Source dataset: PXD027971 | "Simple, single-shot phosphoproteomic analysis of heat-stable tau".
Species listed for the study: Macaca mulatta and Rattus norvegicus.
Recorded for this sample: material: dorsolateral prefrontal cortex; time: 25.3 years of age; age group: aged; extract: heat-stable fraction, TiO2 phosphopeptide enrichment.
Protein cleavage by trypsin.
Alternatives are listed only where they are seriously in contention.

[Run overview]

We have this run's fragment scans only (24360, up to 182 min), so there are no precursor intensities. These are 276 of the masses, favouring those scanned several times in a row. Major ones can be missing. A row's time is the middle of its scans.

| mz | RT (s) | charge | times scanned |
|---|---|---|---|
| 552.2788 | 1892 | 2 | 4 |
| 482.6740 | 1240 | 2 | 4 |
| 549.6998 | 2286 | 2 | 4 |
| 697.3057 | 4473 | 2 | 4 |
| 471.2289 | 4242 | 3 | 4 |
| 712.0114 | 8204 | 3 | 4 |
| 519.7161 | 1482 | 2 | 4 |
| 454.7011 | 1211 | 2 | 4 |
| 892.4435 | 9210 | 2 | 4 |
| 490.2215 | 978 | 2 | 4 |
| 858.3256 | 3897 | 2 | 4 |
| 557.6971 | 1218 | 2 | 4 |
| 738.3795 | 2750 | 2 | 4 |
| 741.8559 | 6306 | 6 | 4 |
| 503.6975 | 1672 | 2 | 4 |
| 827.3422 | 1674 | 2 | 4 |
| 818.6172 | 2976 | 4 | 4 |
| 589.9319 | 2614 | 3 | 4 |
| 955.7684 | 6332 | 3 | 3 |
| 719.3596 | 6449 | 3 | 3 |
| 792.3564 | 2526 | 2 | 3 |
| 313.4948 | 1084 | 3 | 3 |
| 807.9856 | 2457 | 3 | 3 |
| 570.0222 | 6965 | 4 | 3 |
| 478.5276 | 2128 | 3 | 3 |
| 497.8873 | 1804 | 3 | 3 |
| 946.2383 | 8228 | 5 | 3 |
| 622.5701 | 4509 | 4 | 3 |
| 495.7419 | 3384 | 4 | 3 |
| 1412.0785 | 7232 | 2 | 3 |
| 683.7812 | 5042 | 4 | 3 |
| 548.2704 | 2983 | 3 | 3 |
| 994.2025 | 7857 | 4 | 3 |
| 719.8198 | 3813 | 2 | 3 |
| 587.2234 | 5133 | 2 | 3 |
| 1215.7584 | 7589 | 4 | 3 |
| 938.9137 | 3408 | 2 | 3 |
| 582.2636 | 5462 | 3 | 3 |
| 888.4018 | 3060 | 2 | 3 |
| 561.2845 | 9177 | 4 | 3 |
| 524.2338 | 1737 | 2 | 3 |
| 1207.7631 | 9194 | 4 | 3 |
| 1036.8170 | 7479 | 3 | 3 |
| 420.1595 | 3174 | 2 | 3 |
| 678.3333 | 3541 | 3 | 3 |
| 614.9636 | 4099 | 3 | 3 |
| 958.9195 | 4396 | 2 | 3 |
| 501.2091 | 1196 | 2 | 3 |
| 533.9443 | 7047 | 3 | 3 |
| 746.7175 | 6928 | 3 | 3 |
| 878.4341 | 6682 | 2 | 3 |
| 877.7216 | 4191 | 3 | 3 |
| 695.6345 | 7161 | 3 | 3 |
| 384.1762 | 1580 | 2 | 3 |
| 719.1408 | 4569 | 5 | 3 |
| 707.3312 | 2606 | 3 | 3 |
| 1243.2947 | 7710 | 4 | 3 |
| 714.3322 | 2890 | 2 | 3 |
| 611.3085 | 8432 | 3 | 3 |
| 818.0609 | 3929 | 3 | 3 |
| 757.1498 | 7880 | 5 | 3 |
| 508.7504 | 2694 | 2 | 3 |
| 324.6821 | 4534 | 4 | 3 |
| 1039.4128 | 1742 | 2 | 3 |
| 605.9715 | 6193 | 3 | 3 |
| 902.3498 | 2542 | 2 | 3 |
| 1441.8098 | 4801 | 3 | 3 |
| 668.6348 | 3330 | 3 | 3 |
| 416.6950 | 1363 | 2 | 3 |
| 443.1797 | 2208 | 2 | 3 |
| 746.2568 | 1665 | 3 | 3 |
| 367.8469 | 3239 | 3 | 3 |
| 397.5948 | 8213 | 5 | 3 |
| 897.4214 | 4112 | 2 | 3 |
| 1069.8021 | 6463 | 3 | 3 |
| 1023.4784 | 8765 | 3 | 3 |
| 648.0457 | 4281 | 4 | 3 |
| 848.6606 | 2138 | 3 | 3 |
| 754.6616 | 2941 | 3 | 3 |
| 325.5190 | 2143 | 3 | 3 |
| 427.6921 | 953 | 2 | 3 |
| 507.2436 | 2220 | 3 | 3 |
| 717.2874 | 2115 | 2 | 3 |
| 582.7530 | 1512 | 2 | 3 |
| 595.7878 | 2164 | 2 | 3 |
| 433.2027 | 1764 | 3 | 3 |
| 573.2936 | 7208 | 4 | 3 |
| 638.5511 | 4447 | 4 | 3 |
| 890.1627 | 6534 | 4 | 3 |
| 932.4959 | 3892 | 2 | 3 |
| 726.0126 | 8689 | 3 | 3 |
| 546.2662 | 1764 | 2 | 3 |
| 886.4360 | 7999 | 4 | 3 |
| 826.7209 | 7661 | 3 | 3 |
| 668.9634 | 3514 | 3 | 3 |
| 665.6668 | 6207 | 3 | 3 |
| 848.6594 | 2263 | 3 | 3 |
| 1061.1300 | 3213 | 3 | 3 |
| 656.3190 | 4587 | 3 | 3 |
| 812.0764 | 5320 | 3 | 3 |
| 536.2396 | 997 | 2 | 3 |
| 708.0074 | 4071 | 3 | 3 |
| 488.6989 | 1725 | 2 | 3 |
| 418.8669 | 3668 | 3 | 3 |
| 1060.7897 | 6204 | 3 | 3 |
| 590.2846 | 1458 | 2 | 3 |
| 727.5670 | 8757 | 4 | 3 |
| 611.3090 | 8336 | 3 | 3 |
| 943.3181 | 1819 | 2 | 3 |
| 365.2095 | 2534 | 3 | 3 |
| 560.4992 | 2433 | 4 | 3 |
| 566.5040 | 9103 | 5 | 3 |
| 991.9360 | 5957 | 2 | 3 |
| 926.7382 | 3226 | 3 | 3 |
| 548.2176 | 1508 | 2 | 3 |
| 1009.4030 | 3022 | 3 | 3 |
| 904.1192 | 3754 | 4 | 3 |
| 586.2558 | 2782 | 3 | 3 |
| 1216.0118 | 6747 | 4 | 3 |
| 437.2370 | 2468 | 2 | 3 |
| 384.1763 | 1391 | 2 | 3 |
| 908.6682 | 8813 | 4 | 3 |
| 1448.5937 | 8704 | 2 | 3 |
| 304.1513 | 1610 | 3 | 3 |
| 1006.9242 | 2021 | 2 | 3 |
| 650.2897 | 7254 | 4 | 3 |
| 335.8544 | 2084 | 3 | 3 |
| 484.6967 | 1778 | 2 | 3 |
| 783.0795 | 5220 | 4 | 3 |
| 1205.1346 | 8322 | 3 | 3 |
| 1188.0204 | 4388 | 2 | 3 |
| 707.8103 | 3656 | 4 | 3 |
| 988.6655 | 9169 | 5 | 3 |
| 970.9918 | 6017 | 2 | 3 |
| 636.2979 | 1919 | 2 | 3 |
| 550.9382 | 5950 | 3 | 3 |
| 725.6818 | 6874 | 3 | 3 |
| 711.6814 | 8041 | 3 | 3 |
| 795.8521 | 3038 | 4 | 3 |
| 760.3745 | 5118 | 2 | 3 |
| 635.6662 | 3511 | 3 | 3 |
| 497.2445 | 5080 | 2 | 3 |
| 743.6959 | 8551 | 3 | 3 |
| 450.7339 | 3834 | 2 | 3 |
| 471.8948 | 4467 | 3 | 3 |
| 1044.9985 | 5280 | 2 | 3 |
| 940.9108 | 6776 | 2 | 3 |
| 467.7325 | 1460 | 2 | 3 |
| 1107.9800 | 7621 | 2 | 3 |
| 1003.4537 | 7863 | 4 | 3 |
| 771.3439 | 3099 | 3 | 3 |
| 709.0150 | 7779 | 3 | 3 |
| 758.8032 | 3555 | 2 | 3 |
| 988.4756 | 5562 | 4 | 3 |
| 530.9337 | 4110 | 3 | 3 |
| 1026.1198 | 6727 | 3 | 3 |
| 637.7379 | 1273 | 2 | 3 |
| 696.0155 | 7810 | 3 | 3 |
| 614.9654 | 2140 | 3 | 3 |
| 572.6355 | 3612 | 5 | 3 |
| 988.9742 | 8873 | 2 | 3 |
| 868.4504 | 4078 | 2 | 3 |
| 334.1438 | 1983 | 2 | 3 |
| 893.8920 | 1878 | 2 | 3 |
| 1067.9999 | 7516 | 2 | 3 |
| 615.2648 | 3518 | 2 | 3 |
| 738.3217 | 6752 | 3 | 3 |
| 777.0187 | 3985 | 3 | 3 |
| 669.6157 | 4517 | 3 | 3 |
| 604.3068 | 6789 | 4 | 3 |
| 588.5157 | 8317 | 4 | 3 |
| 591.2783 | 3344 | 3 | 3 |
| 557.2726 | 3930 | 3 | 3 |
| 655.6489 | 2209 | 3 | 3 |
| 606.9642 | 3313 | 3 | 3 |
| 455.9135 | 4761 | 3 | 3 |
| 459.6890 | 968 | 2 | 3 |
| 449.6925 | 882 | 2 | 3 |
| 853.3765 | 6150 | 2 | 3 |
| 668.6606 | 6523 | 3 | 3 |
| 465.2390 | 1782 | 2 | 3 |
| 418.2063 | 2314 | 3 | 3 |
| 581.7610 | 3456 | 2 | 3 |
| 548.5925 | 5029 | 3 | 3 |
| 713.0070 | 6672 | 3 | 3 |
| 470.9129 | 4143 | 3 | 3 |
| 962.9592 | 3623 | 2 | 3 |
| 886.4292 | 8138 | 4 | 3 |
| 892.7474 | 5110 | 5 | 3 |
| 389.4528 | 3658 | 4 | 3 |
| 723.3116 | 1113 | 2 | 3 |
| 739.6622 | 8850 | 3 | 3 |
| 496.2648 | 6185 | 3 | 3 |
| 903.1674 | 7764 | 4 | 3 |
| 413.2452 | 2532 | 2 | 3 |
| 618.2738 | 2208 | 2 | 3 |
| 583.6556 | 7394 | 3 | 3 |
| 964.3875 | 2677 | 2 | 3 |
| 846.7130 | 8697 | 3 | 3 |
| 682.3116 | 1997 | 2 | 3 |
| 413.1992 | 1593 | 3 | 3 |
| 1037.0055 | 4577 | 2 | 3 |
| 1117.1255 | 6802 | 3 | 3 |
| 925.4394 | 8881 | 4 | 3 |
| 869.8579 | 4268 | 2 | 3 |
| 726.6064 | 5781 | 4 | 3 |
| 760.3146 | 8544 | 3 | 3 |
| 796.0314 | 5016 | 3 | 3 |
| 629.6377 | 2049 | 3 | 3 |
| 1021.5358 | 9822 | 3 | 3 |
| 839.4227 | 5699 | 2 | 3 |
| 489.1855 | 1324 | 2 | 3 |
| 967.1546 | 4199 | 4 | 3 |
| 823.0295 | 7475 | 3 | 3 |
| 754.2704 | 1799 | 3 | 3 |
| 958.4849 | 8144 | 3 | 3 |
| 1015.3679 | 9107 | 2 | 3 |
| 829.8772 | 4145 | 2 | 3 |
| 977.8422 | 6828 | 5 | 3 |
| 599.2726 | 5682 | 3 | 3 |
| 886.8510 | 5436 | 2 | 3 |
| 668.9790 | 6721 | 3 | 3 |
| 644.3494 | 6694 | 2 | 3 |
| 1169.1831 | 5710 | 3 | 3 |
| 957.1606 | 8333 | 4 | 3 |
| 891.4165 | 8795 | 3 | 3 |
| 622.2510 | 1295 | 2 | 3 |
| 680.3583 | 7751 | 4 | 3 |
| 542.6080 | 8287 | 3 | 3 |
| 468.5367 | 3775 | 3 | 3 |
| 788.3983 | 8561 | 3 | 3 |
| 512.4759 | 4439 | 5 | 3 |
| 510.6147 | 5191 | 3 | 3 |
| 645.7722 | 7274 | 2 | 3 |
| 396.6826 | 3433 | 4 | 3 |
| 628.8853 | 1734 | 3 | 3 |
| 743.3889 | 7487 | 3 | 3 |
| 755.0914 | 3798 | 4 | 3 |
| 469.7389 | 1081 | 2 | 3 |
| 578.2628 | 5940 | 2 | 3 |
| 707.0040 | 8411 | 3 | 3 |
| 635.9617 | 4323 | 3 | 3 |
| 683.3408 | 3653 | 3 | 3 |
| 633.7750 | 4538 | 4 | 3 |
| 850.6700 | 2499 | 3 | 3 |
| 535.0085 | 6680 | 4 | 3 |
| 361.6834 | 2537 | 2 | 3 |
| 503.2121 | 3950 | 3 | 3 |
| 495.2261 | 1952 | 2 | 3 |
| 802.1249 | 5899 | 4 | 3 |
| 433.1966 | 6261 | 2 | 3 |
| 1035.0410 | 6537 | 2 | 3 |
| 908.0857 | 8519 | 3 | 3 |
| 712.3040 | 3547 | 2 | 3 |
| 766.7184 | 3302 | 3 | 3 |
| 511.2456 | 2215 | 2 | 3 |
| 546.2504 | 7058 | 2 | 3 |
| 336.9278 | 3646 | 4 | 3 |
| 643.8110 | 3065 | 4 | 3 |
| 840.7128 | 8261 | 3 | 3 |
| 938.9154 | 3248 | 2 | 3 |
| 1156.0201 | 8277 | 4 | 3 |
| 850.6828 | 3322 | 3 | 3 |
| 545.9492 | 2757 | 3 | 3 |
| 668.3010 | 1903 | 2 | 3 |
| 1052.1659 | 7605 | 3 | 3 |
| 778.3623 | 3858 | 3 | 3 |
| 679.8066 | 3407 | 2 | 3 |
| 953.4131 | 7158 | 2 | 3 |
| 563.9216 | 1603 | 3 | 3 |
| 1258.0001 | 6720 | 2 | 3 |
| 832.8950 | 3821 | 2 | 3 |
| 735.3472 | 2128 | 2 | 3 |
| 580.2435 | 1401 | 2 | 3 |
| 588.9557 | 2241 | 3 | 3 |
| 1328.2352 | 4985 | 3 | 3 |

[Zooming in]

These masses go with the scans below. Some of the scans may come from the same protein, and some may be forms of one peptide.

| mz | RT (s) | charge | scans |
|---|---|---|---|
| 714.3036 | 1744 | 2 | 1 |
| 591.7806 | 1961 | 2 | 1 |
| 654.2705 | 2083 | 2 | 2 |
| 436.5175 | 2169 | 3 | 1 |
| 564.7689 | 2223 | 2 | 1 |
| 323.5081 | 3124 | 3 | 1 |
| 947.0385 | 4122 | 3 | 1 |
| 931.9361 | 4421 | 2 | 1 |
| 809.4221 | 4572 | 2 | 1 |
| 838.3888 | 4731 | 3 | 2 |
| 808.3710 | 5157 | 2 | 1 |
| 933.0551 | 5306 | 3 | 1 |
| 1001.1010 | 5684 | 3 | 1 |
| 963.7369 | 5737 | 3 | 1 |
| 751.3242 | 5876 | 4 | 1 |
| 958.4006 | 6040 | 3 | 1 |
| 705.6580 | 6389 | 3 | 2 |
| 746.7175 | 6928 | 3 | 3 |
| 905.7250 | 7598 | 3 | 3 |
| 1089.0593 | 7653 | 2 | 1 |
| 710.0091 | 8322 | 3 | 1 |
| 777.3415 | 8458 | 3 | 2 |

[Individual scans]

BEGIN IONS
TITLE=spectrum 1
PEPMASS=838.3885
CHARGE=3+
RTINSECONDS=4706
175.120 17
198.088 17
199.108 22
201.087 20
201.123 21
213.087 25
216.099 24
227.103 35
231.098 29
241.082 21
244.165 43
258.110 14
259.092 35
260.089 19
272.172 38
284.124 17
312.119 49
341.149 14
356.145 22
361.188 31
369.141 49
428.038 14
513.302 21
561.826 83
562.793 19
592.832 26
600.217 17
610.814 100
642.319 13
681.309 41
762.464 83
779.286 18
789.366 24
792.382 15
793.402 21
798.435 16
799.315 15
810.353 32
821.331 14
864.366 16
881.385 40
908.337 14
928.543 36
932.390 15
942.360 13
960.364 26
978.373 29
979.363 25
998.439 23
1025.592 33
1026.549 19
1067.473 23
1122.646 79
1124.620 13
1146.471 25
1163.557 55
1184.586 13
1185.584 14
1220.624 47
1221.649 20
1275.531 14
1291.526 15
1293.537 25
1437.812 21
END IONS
Fragment matches:
- y2, 244.165
- b3, 260.089
- y10-H3PO4^2+, 513.302
- y11-H3PO4^2+, 561.826
- y11^2+, 610.814
- y7, 762.464
- b10, 779.286
- y9-H3PO4, 928.543
- b13-H2O, 960.364
- b13, 978.373
- y10-H3PO4, 1025.592
- y11-H3PO4, 1122.646
- b15, 1146.471
- y11, 1220.624
- b16-H2O, 1275.531
- b16, 1293.537
- y14-H3PO4, 1437.812
Proposed sequence: SGDSSGSGSGGAAPAFPPPS(+79.97)PPAPRPK
Est. probability: 90%
Protein: CACN subunit beta associated regulatory protein (CBARP, A0A1D5QX20)

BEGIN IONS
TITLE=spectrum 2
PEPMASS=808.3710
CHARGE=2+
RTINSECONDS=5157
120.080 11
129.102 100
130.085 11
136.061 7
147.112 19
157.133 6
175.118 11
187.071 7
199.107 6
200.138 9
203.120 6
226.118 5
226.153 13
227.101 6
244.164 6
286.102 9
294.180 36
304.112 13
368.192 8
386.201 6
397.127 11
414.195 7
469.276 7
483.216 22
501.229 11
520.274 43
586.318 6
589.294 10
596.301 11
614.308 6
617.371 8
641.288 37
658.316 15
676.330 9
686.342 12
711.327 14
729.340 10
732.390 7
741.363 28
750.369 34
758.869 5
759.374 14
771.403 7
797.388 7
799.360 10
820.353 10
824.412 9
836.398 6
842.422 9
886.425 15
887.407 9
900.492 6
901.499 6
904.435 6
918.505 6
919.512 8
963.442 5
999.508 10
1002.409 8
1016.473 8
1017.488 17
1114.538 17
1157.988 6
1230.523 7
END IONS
Fragment matches:
- imm(F), 120.080
- y1-H2O, 129.102
- y1-NH3, 130.085
- y1, 147.112
- b2, 187.071
- y2, 294.180
- b4-H2O, 368.192
- b4, 386.201
- b5-H2O, 483.216
- b5, 501.229
- y4, 520.274
- a6, 586.318
- y5-H3PO4, 589.294
- b6-H2O, 596.301
- b6, 614.308
- y6-H3PO4, 676.330
- b7-H2O, 711.327
- b7, 729.340
- precursor-H3PO4^2+, 759.374
- precursor-H2O^2+, 799.360
- b8-H2O, 824.412
- b8, 842.422
- y8-H3PO4, 904.435
- y8, 1002.409
- y10, 1230.523
Proposed sequence: EGAKDIDISS(+79.97)PEFK
Est. probability: 80%
Next best: EGAKDIDIS(+79.97)SPEFK, probability 10%
Protein: AHNAK nucleoprotein (AHNAK, F6S2X3)

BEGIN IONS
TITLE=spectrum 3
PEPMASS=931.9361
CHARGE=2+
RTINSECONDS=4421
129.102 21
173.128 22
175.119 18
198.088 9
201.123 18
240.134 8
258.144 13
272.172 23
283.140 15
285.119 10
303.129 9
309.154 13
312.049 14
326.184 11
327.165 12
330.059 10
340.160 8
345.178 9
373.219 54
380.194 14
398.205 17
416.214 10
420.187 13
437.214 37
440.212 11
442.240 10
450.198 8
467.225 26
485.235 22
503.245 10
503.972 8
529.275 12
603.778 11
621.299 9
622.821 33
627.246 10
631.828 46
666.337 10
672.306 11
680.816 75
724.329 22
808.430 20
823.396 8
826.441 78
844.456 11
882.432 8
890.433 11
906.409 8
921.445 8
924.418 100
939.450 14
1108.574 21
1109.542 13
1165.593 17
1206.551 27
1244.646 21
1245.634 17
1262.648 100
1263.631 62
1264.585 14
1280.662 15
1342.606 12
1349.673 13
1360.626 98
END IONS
Fragment matches:
- a2, 173.128
- y1, 175.119
- b2, 201.123
- b3-H2O, 240.134
- b3, 258.144
- PGQ internal, 283.140
- GSAS internal, 303.129
- PGPG internal, 309.154
- b4-H2O, 327.165
- GPGQ internal, 340.160
- b4, 345.178
- y3, 373.219
- PGQP internal, 380.194
- b5-H2O, 398.205
- b5, 416.214
- PGPGQ internal, 437.214
- y4-H3PO4, 442.240
- PGQPS internal, 467.225
- b6-H2O, 485.235
- b6, 503.245
- y5-H3PO4, 529.275
- y11^2+, 603.778
- y5, 627.246
- y13-H3PO4^2+, 631.828
- y13-NH3^2+, 672.306
- y13^2+, 680.816
- y14^2+, 724.329
- y8-H3PO4, 826.441
- y8-H2O, 906.409
- b11-H2O, 921.445
- y8, 924.418
- b11, 939.450
- y11-H3PO4, 1108.574
- y12-H3PO4, 1165.593
- y11, 1206.551
- y13-H3PO4, 1262.648
- y13-H2O, 1342.606
- y14-H3PO4, 1349.673
- y13, 1360.626
Proposed sequence: SLGSASPGPGQPSLSS(+79.97)PTR
Est. probability: 95%
Protein: Palmitoyltransferase (ZDHHC5, G7ND99)

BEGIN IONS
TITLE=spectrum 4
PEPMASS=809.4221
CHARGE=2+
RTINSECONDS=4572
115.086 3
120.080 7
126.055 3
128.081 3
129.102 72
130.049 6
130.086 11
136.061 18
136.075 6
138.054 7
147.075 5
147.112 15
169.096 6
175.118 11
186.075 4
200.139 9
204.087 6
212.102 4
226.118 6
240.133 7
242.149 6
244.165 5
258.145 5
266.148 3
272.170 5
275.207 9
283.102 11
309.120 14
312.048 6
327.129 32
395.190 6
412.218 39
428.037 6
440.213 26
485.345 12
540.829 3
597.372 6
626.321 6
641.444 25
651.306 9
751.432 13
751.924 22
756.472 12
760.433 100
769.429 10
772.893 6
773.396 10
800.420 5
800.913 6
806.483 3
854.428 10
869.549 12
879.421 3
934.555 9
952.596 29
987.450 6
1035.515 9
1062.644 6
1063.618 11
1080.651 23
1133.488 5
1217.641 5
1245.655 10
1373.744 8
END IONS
Fragment matches:
- y1-H2O, 129.102
- y1-NH3, 130.086
- y1, 147.112
- IQ internal, 242.149
- y2, 275.207
- b3-H2O, 309.120
- b3, 327.129
- a4, 412.218
- b4, 440.213
- y4, 485.345
- y9-H3PO4^2+, 540.829
- y10-H3PO4^2+, 597.372
- y5, 641.444
- b6-H3PO4, 651.306
- y6, 756.472
- precursor-H3PO4^2+, 760.433
- precursor-H2O^2+, 800.420
- y7, 869.549
- b8-H3PO4, 879.421
- y8-H3PO4, 952.596
- b9-H3PO4, 1035.515
- y9-H3PO4, 1080.651
- b9, 1133.488
- b11-H3PO4, 1245.655
- b12-H3PO4, 1373.744
Proposed sequence: (-17.03)-QTNIQT(+79.97)LDRPIKK
Est. probability: 99%
Protein: BTB domain-containing protein (EGK_16977, A0A8J8YMY0)

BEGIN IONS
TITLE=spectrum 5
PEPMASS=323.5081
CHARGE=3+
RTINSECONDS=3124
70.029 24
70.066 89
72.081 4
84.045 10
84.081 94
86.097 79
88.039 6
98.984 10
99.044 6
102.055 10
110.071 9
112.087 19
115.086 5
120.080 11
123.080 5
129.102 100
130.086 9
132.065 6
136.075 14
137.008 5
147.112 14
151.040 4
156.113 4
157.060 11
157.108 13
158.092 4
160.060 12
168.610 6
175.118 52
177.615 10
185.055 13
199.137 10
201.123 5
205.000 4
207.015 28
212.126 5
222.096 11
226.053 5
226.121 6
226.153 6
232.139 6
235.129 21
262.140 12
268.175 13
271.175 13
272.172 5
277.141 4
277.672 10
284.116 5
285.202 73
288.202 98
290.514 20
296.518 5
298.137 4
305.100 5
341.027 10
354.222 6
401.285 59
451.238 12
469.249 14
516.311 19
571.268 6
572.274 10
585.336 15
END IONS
Fragment matches:
- imm(K-NH3), 84.081
- imm(L/I), 86.097
- imm(D), 88.039
- imm(R-NH3), 112.087
- y1-H2O, 157.108
- y1-NH3, 158.092
- y1, 175.118
- b3-H3PO4^2+, 177.615
- b4-H3PO4^2+, 235.129
- b2-NH3, 268.175
- y2-NH3, 271.175
- b4^2+, 284.116
- b2, 285.202
- y2, 288.202
- precursor-H3PO4^3+, 290.514
- b3-H3PO4, 354.222
- y3, 401.285
- b4-H3PO4, 469.249
- y4, 516.311
- y5-H3PO4, 585.336
Proposed sequence: RKS(+79.97)DLLR as its M+1 isotope
Est. probability: 99%
Protein: BTB domain-containing protein (EGK_16977, A0A8J8YMY0)

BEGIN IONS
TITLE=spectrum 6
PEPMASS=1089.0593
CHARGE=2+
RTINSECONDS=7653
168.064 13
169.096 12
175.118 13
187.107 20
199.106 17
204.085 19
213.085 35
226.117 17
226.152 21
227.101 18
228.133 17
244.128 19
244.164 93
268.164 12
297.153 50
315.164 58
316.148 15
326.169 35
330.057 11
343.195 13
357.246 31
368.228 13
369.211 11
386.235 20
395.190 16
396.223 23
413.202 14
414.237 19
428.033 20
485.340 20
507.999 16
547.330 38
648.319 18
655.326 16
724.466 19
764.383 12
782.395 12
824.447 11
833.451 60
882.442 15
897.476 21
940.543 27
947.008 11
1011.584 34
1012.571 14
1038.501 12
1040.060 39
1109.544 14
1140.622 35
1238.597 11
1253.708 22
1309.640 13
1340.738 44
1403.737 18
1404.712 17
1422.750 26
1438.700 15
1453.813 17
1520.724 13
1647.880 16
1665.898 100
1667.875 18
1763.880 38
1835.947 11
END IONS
Fragment matches:
- b2-H2O, 169.096
- b2, 187.107
- PD internal, 213.085
- GAP internal, 226.117
- y2-H2O, 226.152
- VGA internal, 228.133
- SVG internal, 244.128
- y2, 244.164
- b3-H2O, 268.164
- SVGA internal, 315.164
- DLS internal, 316.148
- PDL internal, 326.169
- b4, 343.195
- y3, 357.246
- a5, 386.235
- b5-H2O, 396.223
- PDLS internal, 413.202
- b5, 414.237
- y4, 485.340
- PDLSLE internal, 655.326
- y7-H3PO4, 724.466
- y16-H3PO4^2+, 833.451
- y16^2+, 882.442
- y18-H3PO4^2+, 897.476
- y9-H3PO4, 940.543
- y19-H3PO4^2+, 947.008
- y10-H3PO4, 1011.584
- y9, 1038.501
- precursor-H3PO4^2+, 1040.060
- y10, 1109.544
- y11-H3PO4, 1140.622
- y11, 1238.597
- y12-H3PO4, 1253.708
- y13-H3PO4, 1340.738
- y13, 1438.700
- y14-H3PO4, 1453.813
- y16-H3PO4, 1665.898
- y16, 1763.880
- b19-H3PO4, 1835.947
Proposed sequence: VSVGAPDLSLEASEGS(+79.97)IKLPK
Est. probability: 95%
Protein: AHNAK nucleoprotein (AHNAK, F6S2X3)

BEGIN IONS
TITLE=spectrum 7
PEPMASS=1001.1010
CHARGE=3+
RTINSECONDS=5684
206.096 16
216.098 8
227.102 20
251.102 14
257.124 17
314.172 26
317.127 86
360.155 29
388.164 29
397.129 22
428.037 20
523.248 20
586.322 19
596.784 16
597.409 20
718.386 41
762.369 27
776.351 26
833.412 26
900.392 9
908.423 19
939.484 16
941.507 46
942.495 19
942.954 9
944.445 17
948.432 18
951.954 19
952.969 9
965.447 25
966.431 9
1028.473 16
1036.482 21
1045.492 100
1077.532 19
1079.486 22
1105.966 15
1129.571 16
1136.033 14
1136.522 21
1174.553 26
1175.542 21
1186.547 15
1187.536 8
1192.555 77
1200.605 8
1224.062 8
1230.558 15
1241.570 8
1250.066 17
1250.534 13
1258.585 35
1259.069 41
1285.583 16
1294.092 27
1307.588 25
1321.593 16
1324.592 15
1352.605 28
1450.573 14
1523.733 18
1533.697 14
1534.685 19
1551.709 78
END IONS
Fragment matches:
- AGS internal, 216.098
- GQA internal, 257.124
- b3, 317.127
- PFD internal, 360.155
- b4, 388.164
- y9^2+, 523.248
- y5-H2O, 586.322
- y10^2+, 596.784
- y6, 718.386
- y13^2+, 776.351
- y7, 833.412
- y16^2+, 944.445
- y8, 948.432
- y9-NH3, 1028.473
- y9, 1045.492
- y19-H3PO4^2+, 1079.486
- y20-H3PO4^2+, 1136.033
- y10-H2O, 1174.553
- y10-NH3, 1175.542
- y21-H3PO4^2+, 1186.547
- y10, 1192.555
- y23-H3PO4^2+, 1258.585
- y24-H3PO4^2+, 1294.092
- y11, 1307.588
- b14-H3PO4, 1352.605
- b14, 1450.573
- y13-H2O, 1533.697
- y13-NH3, 1534.685
- y13, 1551.709
Proposed sequence: MGQAGSTIS(+79.97)NSHAQPFDFPDDNQNSKK
Est. probability: 70%
Next best: MGQAGSTISNS(+79.97)HAQPFDFPDDNQNSKK, probability 30%
Protein: Gap junction protein (GJA1, F7C314)

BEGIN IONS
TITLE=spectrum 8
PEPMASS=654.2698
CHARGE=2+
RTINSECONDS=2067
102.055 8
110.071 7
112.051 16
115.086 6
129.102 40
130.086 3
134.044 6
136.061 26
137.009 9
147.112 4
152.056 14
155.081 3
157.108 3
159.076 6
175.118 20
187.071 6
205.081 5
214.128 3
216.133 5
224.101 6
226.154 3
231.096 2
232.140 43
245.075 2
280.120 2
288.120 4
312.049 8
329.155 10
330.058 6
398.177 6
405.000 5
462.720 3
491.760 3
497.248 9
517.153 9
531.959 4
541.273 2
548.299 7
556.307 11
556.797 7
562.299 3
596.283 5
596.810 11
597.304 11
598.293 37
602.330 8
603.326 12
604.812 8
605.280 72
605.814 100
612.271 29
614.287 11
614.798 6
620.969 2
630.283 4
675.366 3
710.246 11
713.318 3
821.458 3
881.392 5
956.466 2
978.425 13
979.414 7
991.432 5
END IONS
Fragment matches:
- y1-H2O, 157.108
- y1, 175.118
- b2, 214.128
- y2, 232.140
- b3, 329.155
- b4-H3PO4, 398.177
- b5-H3PO4, 497.248
- y5, 541.273
- y6, 598.293
- precursor-H3PO4^2+, 605.280
- b6-H3PO4, 612.271
- b6, 710.246
- y7, 713.318
- b10-H3PO4, 978.425
Proposed sequence: RGDS(+79.97)VDGPPDGR
Est. probability: 99%
Protein: CACN subunit beta associated regulatory protein (CBARP, A0A1D5QX20)

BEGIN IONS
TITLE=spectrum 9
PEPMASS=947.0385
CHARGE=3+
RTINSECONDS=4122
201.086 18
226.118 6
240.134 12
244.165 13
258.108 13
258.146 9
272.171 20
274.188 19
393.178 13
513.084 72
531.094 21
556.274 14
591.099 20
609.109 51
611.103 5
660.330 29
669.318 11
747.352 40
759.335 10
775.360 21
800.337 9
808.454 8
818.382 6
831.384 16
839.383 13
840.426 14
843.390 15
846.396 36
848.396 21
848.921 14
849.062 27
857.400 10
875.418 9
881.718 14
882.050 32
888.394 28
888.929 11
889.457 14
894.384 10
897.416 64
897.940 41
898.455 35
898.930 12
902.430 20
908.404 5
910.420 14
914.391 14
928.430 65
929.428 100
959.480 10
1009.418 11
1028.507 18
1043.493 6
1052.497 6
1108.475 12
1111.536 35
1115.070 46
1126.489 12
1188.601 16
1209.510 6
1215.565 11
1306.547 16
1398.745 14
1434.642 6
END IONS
Fragment matches:
- b2, 201.086
- b3, 258.108
- y2, 274.188
- y5, 660.330
- y11-H3PO4^2+, 669.318
- y6, 775.360
- y7, 846.396
- b8, 894.384
- precursor-H3PO4^3+, 914.391
- y8, 959.480
- b9, 1009.418
- y9-H3PO4, 1028.507
- b10, 1108.475
- y9, 1126.489
- y10-H3PO4, 1209.510
- b12-H3PO4, 1306.547
- b13-H3PO4, 1434.642
Proposed sequence: AEGYEKTDDVS(+79.97)EKT(+79.97)S(+79.97)LADQEEVR
Est. probability: 95%
Protein: Phospholipid-transporting ATPase (ATP8A1, H9FNN8)

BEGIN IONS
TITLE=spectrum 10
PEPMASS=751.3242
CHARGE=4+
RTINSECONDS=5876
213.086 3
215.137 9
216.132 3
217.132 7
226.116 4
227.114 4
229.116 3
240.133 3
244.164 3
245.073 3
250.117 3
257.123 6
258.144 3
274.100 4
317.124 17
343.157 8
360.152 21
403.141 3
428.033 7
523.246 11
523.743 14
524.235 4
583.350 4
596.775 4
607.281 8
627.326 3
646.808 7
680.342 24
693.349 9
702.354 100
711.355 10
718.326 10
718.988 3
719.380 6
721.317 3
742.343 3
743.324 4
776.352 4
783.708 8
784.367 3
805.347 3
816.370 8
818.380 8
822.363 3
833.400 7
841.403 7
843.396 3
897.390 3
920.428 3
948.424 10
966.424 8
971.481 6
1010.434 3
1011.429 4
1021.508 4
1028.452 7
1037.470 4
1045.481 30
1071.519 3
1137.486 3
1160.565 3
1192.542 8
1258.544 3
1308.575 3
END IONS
Fragment matches:
- y6^3+, 240.133
- GQA internal, 257.123
- b3, 317.124
- PFD internal, 360.152
- y9^2+, 523.246
- y10^2+, 596.775
- y13^2+, 776.352
- y7-NH3, 816.370
- y7, 833.400
- y8, 948.424
- y9-NH3, 1028.452
- y9, 1045.481
- y10, 1192.542
- y23-H3PO4^2+, 1258.544
Proposed sequence: MGQAGS(+79.97)TISNSHAQPFDFPDDNQNSKK as its M+1 isotope
Est. probability: 30%
Next best: MGQAGSTIS(+79.97)NSHAQPFDFPDDNQNSKK as its M+1 isotope, probability 20%; MGQAGSTISNS(+79.97)HAQPFDFPDDNQNSKK as its M+1 isotope, probability 15%; MGQAGST(+79.97)ISNSHAQPFDFPDDNQNSKK as its M+1 isotope, probability 15%
Protein: Gap junction protein (GJA1, F7C314)

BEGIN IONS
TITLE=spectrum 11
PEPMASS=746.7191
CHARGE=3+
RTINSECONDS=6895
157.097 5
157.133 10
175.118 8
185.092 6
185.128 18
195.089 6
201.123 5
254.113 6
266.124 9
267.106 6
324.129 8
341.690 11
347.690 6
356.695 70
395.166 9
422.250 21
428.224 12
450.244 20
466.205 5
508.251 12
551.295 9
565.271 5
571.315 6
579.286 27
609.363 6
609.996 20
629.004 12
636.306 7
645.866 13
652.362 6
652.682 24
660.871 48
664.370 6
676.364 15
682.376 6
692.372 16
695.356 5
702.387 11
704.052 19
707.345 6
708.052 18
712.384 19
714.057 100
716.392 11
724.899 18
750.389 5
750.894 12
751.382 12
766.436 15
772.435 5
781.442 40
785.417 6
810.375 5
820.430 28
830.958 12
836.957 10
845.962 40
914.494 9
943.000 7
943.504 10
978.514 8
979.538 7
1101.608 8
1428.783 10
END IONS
Fragment matches:
- a2, 157.133
- y1, 175.118
- b2, 185.128
- GH internal, 195.089
- AGH internal, 266.124
- HE internal, 267.106
- GHE internal, 324.129
- y6-H3PO4^2+, 356.695
- AGHE internal, 395.166
- a5, 422.250
- y4-H3PO4, 428.224
- b5, 450.244
- HELQ internal, 508.251
- a6, 551.295
- b6, 579.286
- PLAIVD internal, 609.363
- y12-H3PO4^2+, 660.871
- b7, 692.372
- y6-H3PO4, 712.384
- precursor-H3PO4^3+, 714.057
- y13-H3PO4^2+, 724.899
- y14-H3PO4^2+, 781.442
- b8, 820.430
- y15-H3PO4^2+, 845.962
- y16-H3PO4^2+, 914.494
- y17-H3PO4^2+, 943.000
- y17-H3PO4^2+ iso1, 943.504
- y18-H3PO4^2+, 978.514
- b11, 1101.608
- b14, 1428.783
Proposed sequence: LAAGHELQPLAIVDQRPS(+79.97)SR
Est. probability: 50%
Next best: LAAGHELQPLAIVDQRPSS(+79.97)R, probability 50%
Protein: Gap junction protein (GJA1, F7C314)

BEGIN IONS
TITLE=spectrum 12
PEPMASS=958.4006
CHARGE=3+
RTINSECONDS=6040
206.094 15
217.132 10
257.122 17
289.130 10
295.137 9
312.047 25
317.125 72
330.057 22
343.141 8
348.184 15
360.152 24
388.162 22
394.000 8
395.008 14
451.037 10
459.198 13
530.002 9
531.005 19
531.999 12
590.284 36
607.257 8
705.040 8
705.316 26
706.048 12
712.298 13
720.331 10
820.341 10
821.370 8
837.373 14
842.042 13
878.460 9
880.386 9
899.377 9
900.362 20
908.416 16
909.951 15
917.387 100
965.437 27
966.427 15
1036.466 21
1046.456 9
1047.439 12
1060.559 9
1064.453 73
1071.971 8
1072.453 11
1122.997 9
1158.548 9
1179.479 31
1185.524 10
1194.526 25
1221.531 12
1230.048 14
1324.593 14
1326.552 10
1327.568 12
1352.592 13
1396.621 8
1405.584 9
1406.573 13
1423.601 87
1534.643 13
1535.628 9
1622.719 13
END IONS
Fragment matches:
- GQA internal, 257.122
- a3, 289.130
- b3, 317.125
- y3, 348.184
- PFD internal, 360.152
- b4, 388.162
- y8^2+, 459.198
- y5, 590.284
- y6, 705.316
- y12^2+, 712.298
- y7, 820.341
- y15^2+, 880.386
- y8-H2O, 899.377
- y8-NH3, 900.362
- y8, 917.387
- y9-H2O, 1046.456
- y9-NH3, 1047.439
- y9, 1064.453
- y19-H3PO4^2+, 1071.971
- y10, 1179.479
- y22-H3PO4^2+, 1194.526
- y23-H3PO4^2+, 1230.048
- y11, 1326.552
- b14-H3PO4, 1352.592
- y12-H2O, 1405.584
- y12-NH3, 1406.573
- y12, 1423.601
- y13-NH3, 1534.643
Proposed sequence: MGQAGSTIS(+79.97)NSHAQPFDFPDDNQNSK
Est. probability: 65%
Next best: MGQAGSTISNS(+79.97)HAQPFDFPDDNQNSK, probability 25%; MGQAGS(+79.97)TISNSHAQPFDFPDDNQNSK, probability 5%; MGQAGST(+79.97)ISNSHAQPFDFPDDNQNSK, probability 5%
Protein: Gap junction protein (GJA1, F7C314)

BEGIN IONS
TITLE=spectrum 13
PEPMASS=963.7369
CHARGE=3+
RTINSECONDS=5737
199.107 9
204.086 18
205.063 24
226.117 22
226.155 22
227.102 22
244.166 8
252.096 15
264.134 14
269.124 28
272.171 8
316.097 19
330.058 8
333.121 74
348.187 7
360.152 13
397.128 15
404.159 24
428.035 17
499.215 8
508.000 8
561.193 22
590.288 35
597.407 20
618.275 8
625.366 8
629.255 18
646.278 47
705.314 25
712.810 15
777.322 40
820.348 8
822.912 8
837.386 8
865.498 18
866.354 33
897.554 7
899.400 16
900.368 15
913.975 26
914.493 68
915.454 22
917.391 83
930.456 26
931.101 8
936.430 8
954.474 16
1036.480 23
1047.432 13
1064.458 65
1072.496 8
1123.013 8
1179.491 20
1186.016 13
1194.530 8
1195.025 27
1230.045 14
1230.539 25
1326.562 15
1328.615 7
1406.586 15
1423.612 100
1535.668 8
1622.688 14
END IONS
Fragment matches:
- b2, 205.063
- QP internal, 226.117
- b3-CH4SO, 269.124
- b3-NH3, 316.097
- b3, 333.121
- y3, 348.187
- PFD internal, 360.152
- b4, 404.159
- y5, 590.288
- y6, 705.314
- y7, 820.348
- y8-NH3, 900.368
- y8, 917.391
- y9-NH3, 1047.432
- y9, 1064.458
- y10, 1179.491
- y22-H3PO4^2+, 1194.530
- y23-H3PO4^2+, 1230.045
- y23-H3PO4^2+ iso1, 1230.539
- y11, 1326.562
- y12-NH3, 1406.586
- y12, 1423.612
- y14, 1622.688
Proposed sequence: M(+15.99)GQAGSTIS(+79.97)NSHAQPFDFPDDNQNSK
Est. probability: 25%
Next best: M(+15.99)GQAGS(+79.97)TISNSHAQPFDFPDDNQNSK, probability 25%; M(+15.99)GQAGSTISNS(+79.97)HAQPFDFPDDNQNSK, probability 20%; M(+15.99)GQAGST(+79.97)ISNSHAQPFDFPDDNQNSK, probability 20%
Protein: Gap junction protein (GJA1, F7C314)

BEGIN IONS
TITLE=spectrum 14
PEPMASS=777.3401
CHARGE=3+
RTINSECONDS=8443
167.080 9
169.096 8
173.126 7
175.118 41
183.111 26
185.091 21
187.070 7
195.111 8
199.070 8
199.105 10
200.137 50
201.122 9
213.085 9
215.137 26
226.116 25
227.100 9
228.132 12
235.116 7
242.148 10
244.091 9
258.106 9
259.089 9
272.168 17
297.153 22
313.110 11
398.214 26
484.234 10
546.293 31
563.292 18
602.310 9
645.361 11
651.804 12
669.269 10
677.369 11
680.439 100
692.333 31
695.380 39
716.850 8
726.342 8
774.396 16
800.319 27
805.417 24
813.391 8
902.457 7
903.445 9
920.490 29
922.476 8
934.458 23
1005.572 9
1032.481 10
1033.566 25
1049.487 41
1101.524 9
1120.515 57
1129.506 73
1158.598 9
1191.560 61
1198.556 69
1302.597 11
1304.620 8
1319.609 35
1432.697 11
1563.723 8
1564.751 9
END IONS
Fragment matches:
- y1, 175.118
- a2, 200.137
- b2, 228.132
- AAD internal, 258.106
- b3-H3PO4, 297.153
- y4, 563.292
- y11-NH3^2+, 651.804
- y5, 692.333
- y12^2+, 716.850
- b7-H3PO4, 800.319
- y6, 805.417
- y7, 934.458
- y8, 1049.487
- y9, 1120.515
- y10, 1191.560
- y11-NH3, 1302.597
- y11, 1319.609
- y12, 1432.697
- y13, 1563.723
Proposed sequence: NLS(+79.97)NEEMIQAADELEEMKR
Est. probability: 99%
Protein: Transcription elongation factor A protein-like 1 (TCEAL1, A2D671)

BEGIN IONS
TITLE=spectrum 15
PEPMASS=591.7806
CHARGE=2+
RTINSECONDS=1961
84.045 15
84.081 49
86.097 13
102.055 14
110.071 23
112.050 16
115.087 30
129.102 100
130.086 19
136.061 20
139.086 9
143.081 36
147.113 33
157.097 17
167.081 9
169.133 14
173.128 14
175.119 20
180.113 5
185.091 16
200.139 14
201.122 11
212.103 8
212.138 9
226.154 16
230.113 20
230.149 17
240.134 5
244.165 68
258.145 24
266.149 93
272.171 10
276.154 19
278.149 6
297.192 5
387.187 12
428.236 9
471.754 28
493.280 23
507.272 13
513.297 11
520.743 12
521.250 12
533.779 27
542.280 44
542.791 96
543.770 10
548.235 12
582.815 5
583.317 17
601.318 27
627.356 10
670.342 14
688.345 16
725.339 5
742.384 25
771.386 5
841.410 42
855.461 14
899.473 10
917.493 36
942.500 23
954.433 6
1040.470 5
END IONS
Fragment matches:
- imm(K-NH3), 84.081
- imm(L/I), 86.097
- a2, 115.087
- y1-H2O, 129.102
- y1-NH3, 130.086
- b2, 143.081
- y1, 147.113
- b3-H2O, 212.103
- y2-H2O, 226.154
- b3, 230.113
- y2, 244.165
- ASLD internal, 387.187
- y8-H3PO4^2+, 428.236
- y9-H3PO4^2+, 471.754
- y10-H3PO4^2+, 507.272
- y9^2+, 520.743
- y9^2+ iso1, 521.250
- precursor-H3PO4^2+, 542.791
- y6-H3PO4, 627.356
- y6, 725.339
- y7-H3PO4, 742.384
- b9-H3PO4, 841.410
- y8-H3PO4, 855.461
- y9-H3PO4, 942.500
- y9, 1040.470
Proposed sequence: AASLDTRGS(+79.97)PK
Est. probability: 80%
Next best: AASLDT(+79.97)RGSPK, probability 15%
Protein: CACN subunit beta associated regulatory protein (CBARP, A0A1D5QX20)

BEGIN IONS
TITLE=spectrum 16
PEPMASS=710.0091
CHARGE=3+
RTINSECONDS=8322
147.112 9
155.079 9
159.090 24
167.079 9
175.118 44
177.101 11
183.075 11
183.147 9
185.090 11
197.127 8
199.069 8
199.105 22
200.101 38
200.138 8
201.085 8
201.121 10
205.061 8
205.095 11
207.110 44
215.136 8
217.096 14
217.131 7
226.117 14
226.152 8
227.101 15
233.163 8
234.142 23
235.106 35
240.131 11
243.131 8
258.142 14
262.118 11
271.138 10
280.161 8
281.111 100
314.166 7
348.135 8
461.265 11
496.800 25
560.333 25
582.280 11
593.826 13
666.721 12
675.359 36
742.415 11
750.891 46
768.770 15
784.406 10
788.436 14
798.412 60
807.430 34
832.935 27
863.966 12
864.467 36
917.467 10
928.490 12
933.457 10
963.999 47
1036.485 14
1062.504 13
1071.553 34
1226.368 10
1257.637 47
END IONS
Fragment matches:
- y1, 147.112
- a2, 207.110
- b2-H2O, 217.096
- y2, 234.142
- b2, 235.106
- b3-H2O, 348.135
- y4, 461.265
- y5, 560.333
- y6, 675.359
- y15-H3PO4^2+, 784.406
- y7, 788.436
- y16-H3PO4^2+, 832.935
- y8, 917.467
- y10, 1071.553
Proposed sequence: FSMPS(+79.97)LKGEGPELDVNLSK
Est. probability: 99%
Protein: AHNAK nucleoprotein (AHNAK, F6S2X3)

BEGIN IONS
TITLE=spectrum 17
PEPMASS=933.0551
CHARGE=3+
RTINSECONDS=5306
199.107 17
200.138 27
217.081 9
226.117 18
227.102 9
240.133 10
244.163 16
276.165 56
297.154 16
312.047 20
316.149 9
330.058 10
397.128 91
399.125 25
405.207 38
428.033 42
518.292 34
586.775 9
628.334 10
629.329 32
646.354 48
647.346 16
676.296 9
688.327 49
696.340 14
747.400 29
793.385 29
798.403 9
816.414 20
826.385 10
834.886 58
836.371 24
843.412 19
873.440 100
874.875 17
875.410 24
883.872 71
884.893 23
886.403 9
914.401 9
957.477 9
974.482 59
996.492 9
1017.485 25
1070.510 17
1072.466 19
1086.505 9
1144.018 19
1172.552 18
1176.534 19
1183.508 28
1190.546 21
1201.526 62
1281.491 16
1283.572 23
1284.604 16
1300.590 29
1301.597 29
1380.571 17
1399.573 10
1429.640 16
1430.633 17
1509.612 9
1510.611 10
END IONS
Fragment matches:
- SE internal, 217.081
- y2, 276.165
- b3, 316.149
- y3, 405.207
- y4, 518.292
- y6-H2O, 628.334
- y6-NH3, 629.329
- y6, 646.354
- b6, 688.327
- y7, 747.400
- y8-H3PO4, 816.414
- y9-H3PO4, 873.440
- y8, 914.401
- y10-H3PO4, 974.482
- y10, 1072.466
- b11-H3PO4, 1183.508
- y12-H3PO4, 1190.546
- y11, 1201.526
- b11, 1281.491
- b12, 1380.571
- y13-H2O, 1399.573
- b13, 1509.612
- b13 iso1, 1510.611
Proposed sequence: SDISERPS(+79.97)VDDVESETGS(+79.97)TGALETR
Est. probability: 70%
Next best: SDISERPSVDDVES(+79.97)ETGS(+79.97)TGALETR, probability 15%; SDISERPSVDDVESET(+79.97)GS(+79.97)TGALETR, probability 5%; SDIS(+79.97)ERPSVDDVESETGS(+79.97)TGALETR, probability 5%
Protein: C2 domain-containing protein 2-like (C2CD2L, F6TXG0)

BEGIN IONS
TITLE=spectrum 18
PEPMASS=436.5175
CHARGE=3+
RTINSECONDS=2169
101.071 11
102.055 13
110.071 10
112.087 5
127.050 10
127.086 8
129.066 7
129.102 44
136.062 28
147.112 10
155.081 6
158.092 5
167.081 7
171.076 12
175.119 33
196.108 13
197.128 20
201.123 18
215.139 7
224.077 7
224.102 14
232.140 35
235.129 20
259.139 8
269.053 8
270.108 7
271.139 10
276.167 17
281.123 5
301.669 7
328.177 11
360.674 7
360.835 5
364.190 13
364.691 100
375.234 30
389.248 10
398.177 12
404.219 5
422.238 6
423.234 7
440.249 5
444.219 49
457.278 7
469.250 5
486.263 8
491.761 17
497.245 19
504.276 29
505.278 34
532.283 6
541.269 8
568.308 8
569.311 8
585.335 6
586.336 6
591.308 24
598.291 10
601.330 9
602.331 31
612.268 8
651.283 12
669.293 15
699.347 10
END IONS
The same neutral mass as scan 8, at another charge, but 2 min later. Shared peaks include that scan's y1, y2, y5 and y6.
Fragment matches:
- imm(R-NH3), 112.087
- y1-NH3, 158.092
- y1, 175.119
- y2, 232.140
- DGP internal, 270.108
- y5^2+, 271.139
- b4-H3PO4, 398.177
- y4, 444.219
- b5-H3PO4, 497.245
- y5, 541.269
- y6, 598.291
- b6-H3PO4, 612.268
- b7-H3PO4, 669.293
Proposed sequence: RGDS(+79.97)VDGPPDGR
Est. probability: 99%
Protein: CACN subunit beta associated regulatory protein (CBARP, A0A1D5QX20)

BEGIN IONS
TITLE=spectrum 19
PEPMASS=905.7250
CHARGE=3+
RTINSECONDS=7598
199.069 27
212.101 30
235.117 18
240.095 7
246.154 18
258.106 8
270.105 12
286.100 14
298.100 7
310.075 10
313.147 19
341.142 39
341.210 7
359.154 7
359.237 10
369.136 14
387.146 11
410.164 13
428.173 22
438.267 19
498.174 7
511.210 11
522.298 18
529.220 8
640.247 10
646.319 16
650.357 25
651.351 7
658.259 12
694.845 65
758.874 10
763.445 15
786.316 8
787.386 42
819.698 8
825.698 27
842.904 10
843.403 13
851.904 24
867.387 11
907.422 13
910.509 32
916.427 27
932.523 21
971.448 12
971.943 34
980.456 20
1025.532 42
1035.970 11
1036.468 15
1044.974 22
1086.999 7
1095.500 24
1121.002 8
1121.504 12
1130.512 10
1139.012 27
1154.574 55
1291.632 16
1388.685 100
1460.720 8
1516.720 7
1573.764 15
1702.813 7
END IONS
Fragment matches:
- b3-H3PO4, 212.101
- PH internal, 235.117
- EQ-H2O internal, 240.095
- y2, 246.154
- EQ internal, 258.106
- b3, 310.075
- b4-H3PO4, 341.142
- TEQ internal, 359.154
- y3, 359.237
- EQE-H2O internal, 369.136
- EQE internal, 387.146
- b5-H3PO4, 428.173
- y4, 522.298
- b6-H3PO4, 529.220
- y10^2+, 646.319
- y5, 650.357
- b7-H3PO4, 658.259
- y11^2+, 694.845
- y13^2+, 758.874
- y6, 763.445
- b8-H3PO4, 786.316
- y14^2+, 787.386
- y15-H2O^2+, 842.904
- y15-H2O^2+ iso1, 843.403
- y15^2+, 851.904
- y16-H2O^2+, 907.422
- y7, 910.509
- y16^2+, 916.427
- y17-H2O^2+, 971.448
- y17-NH3^2+, 971.943
- y17^2+, 980.456
- y8, 1025.532
- y18-H2O^2+, 1035.970
- y18-NH3^2+, 1036.468
- y18^2+, 1044.974
- y19^2+, 1095.500
- y20^2+, 1139.012
- y9, 1154.574
- y10, 1291.632
- y11, 1388.685
- y14, 1573.764
- y15, 1702.813
Proposed sequence: AAS(+79.97)ESTEQEEGGAPHEDFIQYIAR
Est. probability: 95%
Next best: AASES(+79.97)TEQEEGGAPHEDFIQYIAR, probability 5%
Protein: CACN subunit beta associated regulatory protein (CBARP, A0A1D5QX20)

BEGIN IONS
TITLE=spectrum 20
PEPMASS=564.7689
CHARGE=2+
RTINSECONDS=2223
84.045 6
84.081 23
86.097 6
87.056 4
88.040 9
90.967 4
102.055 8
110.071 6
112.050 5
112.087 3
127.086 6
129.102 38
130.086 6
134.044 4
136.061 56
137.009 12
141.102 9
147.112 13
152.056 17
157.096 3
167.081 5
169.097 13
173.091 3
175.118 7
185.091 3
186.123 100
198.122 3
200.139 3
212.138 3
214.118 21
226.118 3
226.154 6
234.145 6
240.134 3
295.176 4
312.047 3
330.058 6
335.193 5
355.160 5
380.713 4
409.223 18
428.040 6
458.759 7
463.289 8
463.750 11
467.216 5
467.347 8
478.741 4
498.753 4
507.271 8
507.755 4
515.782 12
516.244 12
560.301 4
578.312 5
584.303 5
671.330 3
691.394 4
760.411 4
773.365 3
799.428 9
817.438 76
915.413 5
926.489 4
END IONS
Fragment matches:
- imm(K-NH3), 84.081
- imm(L/I), 86.097
- a1, 87.056
- imm(D), 88.040
- y1-H2O, 129.102
- y1-NH3, 130.086
- y1, 147.112
- VG internal, 157.096
- a2, 186.123
- b2, 214.118
- y2, 234.145
- y3, 335.193
- y7-H3PO4^2+, 380.713
- y8-H3PO4^2+, 409.223
- y9-H3PO4^2+, 458.759
- y4, 463.289
- y9^2+, 507.755
- precursor-H3PO4^2+, 515.782
- y5-H2O, 560.301
- y5, 578.312
- y6, 691.394
- y7-H3PO4, 760.411
- y8-H3PO4, 817.438
- y8, 915.413
Proposed sequence: NVGS(+79.97)LDKTSK
Est. probability: 99%
Protein: Iron-sulfur cluster assembly enzyme ISCU (ISCU, A0A1D5RCM1)

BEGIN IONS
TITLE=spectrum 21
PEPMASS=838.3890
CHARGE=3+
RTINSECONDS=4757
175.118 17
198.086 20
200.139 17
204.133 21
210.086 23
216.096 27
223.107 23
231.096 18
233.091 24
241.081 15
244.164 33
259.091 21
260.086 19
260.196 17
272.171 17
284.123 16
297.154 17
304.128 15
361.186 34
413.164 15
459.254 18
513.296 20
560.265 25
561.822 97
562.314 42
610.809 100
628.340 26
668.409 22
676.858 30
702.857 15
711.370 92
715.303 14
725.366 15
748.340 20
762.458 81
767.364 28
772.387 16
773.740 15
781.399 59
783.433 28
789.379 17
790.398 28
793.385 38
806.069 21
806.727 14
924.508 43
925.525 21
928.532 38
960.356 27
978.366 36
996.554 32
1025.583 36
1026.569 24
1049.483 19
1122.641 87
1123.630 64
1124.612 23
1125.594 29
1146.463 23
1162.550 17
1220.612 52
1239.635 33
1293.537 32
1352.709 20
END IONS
Same precursor as scan 1. Recurring here: scan 1's b3, b13, b15, b16, y2, y7, y11 and y11^2+.
Fragment matches:
- y2, 244.164
- b3, 260.086
- GAAP internal, 297.154
- y10-H3PO4^2+, 513.296
- y11-H3PO4^2+, 561.822
- y11^2+, 610.809
- y7, 762.458
- y9-H3PO4, 928.532
- b13-H2O, 960.356
- b13, 978.366
- y10-H3PO4, 1025.583
- y11-H3PO4, 1122.641
- b15, 1146.463
- y11, 1220.612
- b16, 1293.537
Proposed sequence: SGDSSGSGSGGAAPAFPPPS(+79.97)PPAPRPK
Est. probability: 90%
Protein: CACN subunit beta associated regulatory protein (CBARP, A0A1D5QX20)

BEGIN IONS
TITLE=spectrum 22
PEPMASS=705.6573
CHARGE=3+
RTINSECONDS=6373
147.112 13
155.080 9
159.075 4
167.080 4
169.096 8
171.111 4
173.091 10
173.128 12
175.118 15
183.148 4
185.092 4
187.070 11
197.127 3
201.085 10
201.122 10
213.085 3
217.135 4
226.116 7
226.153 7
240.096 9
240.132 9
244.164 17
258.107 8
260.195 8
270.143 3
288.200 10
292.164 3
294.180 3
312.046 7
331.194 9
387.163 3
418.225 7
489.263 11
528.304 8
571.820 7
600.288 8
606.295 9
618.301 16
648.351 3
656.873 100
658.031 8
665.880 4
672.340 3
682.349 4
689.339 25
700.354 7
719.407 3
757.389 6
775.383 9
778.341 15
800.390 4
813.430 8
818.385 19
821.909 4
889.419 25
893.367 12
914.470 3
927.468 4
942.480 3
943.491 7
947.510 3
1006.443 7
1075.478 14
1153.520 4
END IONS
Fragment matches:
- y1, 147.112
- y2-H2O, 226.153
- GEA-H2O internal, 240.096
- y2, 244.164
- GEA internal, 258.107
- y3, 331.194
- y4, 418.225
- y5, 489.263
- y6-H2O, 600.288
- y6, 618.301
- y7, 689.339
- b8-H3PO4, 700.354
- b9-H3PO4, 813.430
- y8, 818.385
- y9, 889.419
- b10-H3PO4, 942.480
- y11, 1075.478
Proposed sequence: SSKASLGS(+79.97)LEGEAEAEASSPK
Est. probability: 35%
Next best: S(+79.97)SKASLGSLEGEAEAEASSPK, probability 30%; SSKAS(+79.97)LGSLEGEAEAEASSPK, probability 25%; SS(+79.97)KASLGSLEGEAEAEASSPK, probability 10%
Protein: AHNAK nucleoprotein (AHNAK, F6S2X3)

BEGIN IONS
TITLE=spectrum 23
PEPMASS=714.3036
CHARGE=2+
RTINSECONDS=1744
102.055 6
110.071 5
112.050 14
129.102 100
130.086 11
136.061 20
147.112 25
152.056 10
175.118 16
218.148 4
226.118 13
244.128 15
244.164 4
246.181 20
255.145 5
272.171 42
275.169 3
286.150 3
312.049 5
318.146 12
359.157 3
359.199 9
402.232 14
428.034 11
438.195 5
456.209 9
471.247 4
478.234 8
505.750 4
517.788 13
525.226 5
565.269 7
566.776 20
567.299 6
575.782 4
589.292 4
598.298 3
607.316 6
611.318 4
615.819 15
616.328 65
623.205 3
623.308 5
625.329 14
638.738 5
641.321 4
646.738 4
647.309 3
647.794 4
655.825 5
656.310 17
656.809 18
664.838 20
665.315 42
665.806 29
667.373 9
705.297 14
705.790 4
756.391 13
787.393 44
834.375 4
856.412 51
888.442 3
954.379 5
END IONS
Fragment matches: none made
Proposed sequence: no confident match

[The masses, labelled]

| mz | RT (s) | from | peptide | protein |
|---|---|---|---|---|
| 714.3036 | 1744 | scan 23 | unknown | - |
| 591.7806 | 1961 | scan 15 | AASLDTRGS(+79.97)PK (site uncertain) | CBARP |
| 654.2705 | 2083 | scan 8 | RGDS(+79.97)VDGPPDGR | CBARP |
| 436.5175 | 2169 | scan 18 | RGDS(+79.97)VDGPPDGR | CBARP |
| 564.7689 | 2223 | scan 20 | NVGS(+79.97)LDKTSK | ISCU |
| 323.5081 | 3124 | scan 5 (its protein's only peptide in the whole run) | RKS(+79.97)DLLR as its M+1 isotope | BTB domain-containing protein (A0A8J8YMY0) (rests on one peptide) |
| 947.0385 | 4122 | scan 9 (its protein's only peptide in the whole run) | AEGYEKTDDVS(+79.97)EKT(+79.97)S(+79.97)LADQEEVR | ATP8A1 (rests on one peptide) |
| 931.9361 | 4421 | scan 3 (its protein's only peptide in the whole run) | SLGSASPGPGQPSLSS(+79.97)PTR | ZDHHC5 (rests on one peptide) |
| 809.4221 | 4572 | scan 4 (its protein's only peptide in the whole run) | (-17.03)-QTNIQT(+79.97)LDRPIKK | BTB domain-containing protein (A0A8J8YMY0) (rests on one peptide) |
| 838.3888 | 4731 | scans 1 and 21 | SGDSSGSGSGGAAPAFPPPS(+79.97)PPAPRPK | CBARP |
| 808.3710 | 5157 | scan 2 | EGAKDIDISS(+79.97)PEFK (site uncertain) | AHNAK |
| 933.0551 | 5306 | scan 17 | SDISERPS(+79.97)VDDVESETGS(+79.97)TGALETR (site uncertain) | C2CD2L |
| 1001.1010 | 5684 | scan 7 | MGQAGSTIS(+79.97)NSHAQPFDFPDDNQNSKK (site uncertain) | GJA1 |
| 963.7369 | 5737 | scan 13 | M(+15.99)GQAGSTIS(+79.97)NSHAQPFDFPDDNQNSK (site uncertain) | GJA1 |
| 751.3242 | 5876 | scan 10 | MGQAGS(+79.97)TISNSHAQPFDFPDDNQNSKK as its M+1 isotope (site uncertain) | GJA1 |
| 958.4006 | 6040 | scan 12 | MGQAGSTIS(+79.97)NSHAQPFDFPDDNQNSK (site uncertain) | GJA1 |
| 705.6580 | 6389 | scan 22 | SSKASLGS(+79.97)LEGEAEAEASSPK (site uncertain) | AHNAK |
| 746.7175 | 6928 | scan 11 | LAAGHELQPLAIVDQRPS(+79.97)SR (site uncertain) | GJA1 |
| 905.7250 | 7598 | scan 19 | AAS(+79.97)ESTEQEEGGAPHEDFIQYIAR (site uncertain) | CBARP |
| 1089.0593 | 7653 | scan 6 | VSVGAPDLSLEASEGS(+79.97)IKLPK | AHNAK |
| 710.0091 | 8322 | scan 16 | FSMPS(+79.97)LKGEGPELDVNLSK | AHNAK |
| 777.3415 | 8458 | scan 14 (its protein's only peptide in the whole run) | NLS(+79.97)NEEMIQAADELEEMKR | TCEAL1 (rests on one peptide) |

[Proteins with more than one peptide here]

- Scans 1, 8, 15, 18, 19 and 21: 4 peptides of CACN subunit beta associated regulatory protein (CBARP, A0A1D5QX20). These scans cover residues 370-380, 389-412, 512-538 and 665-676 of its 752 residues.
- Scans 2, 6, 16 and 22: 4 peptides of AHNAK nucleoprotein (AHNAK, F6S2X3). These scans cover residues 169-182, 1009-1027, 5320-5340 and 5680-5700 of its 5825 residues.
- Scans 4 and 5: 2 peptides of BTB domain-containing protein (EGK_16977, A0A8J8YMY0). These scans cover residues 336-348 and 361-367 of its 428 residues.
- Scans 7, 10, 11, 12 and 13: 3 peptides of Gap junction protein (GJA1, F7C314). These scans cover residues 320-366 of its 382 residues.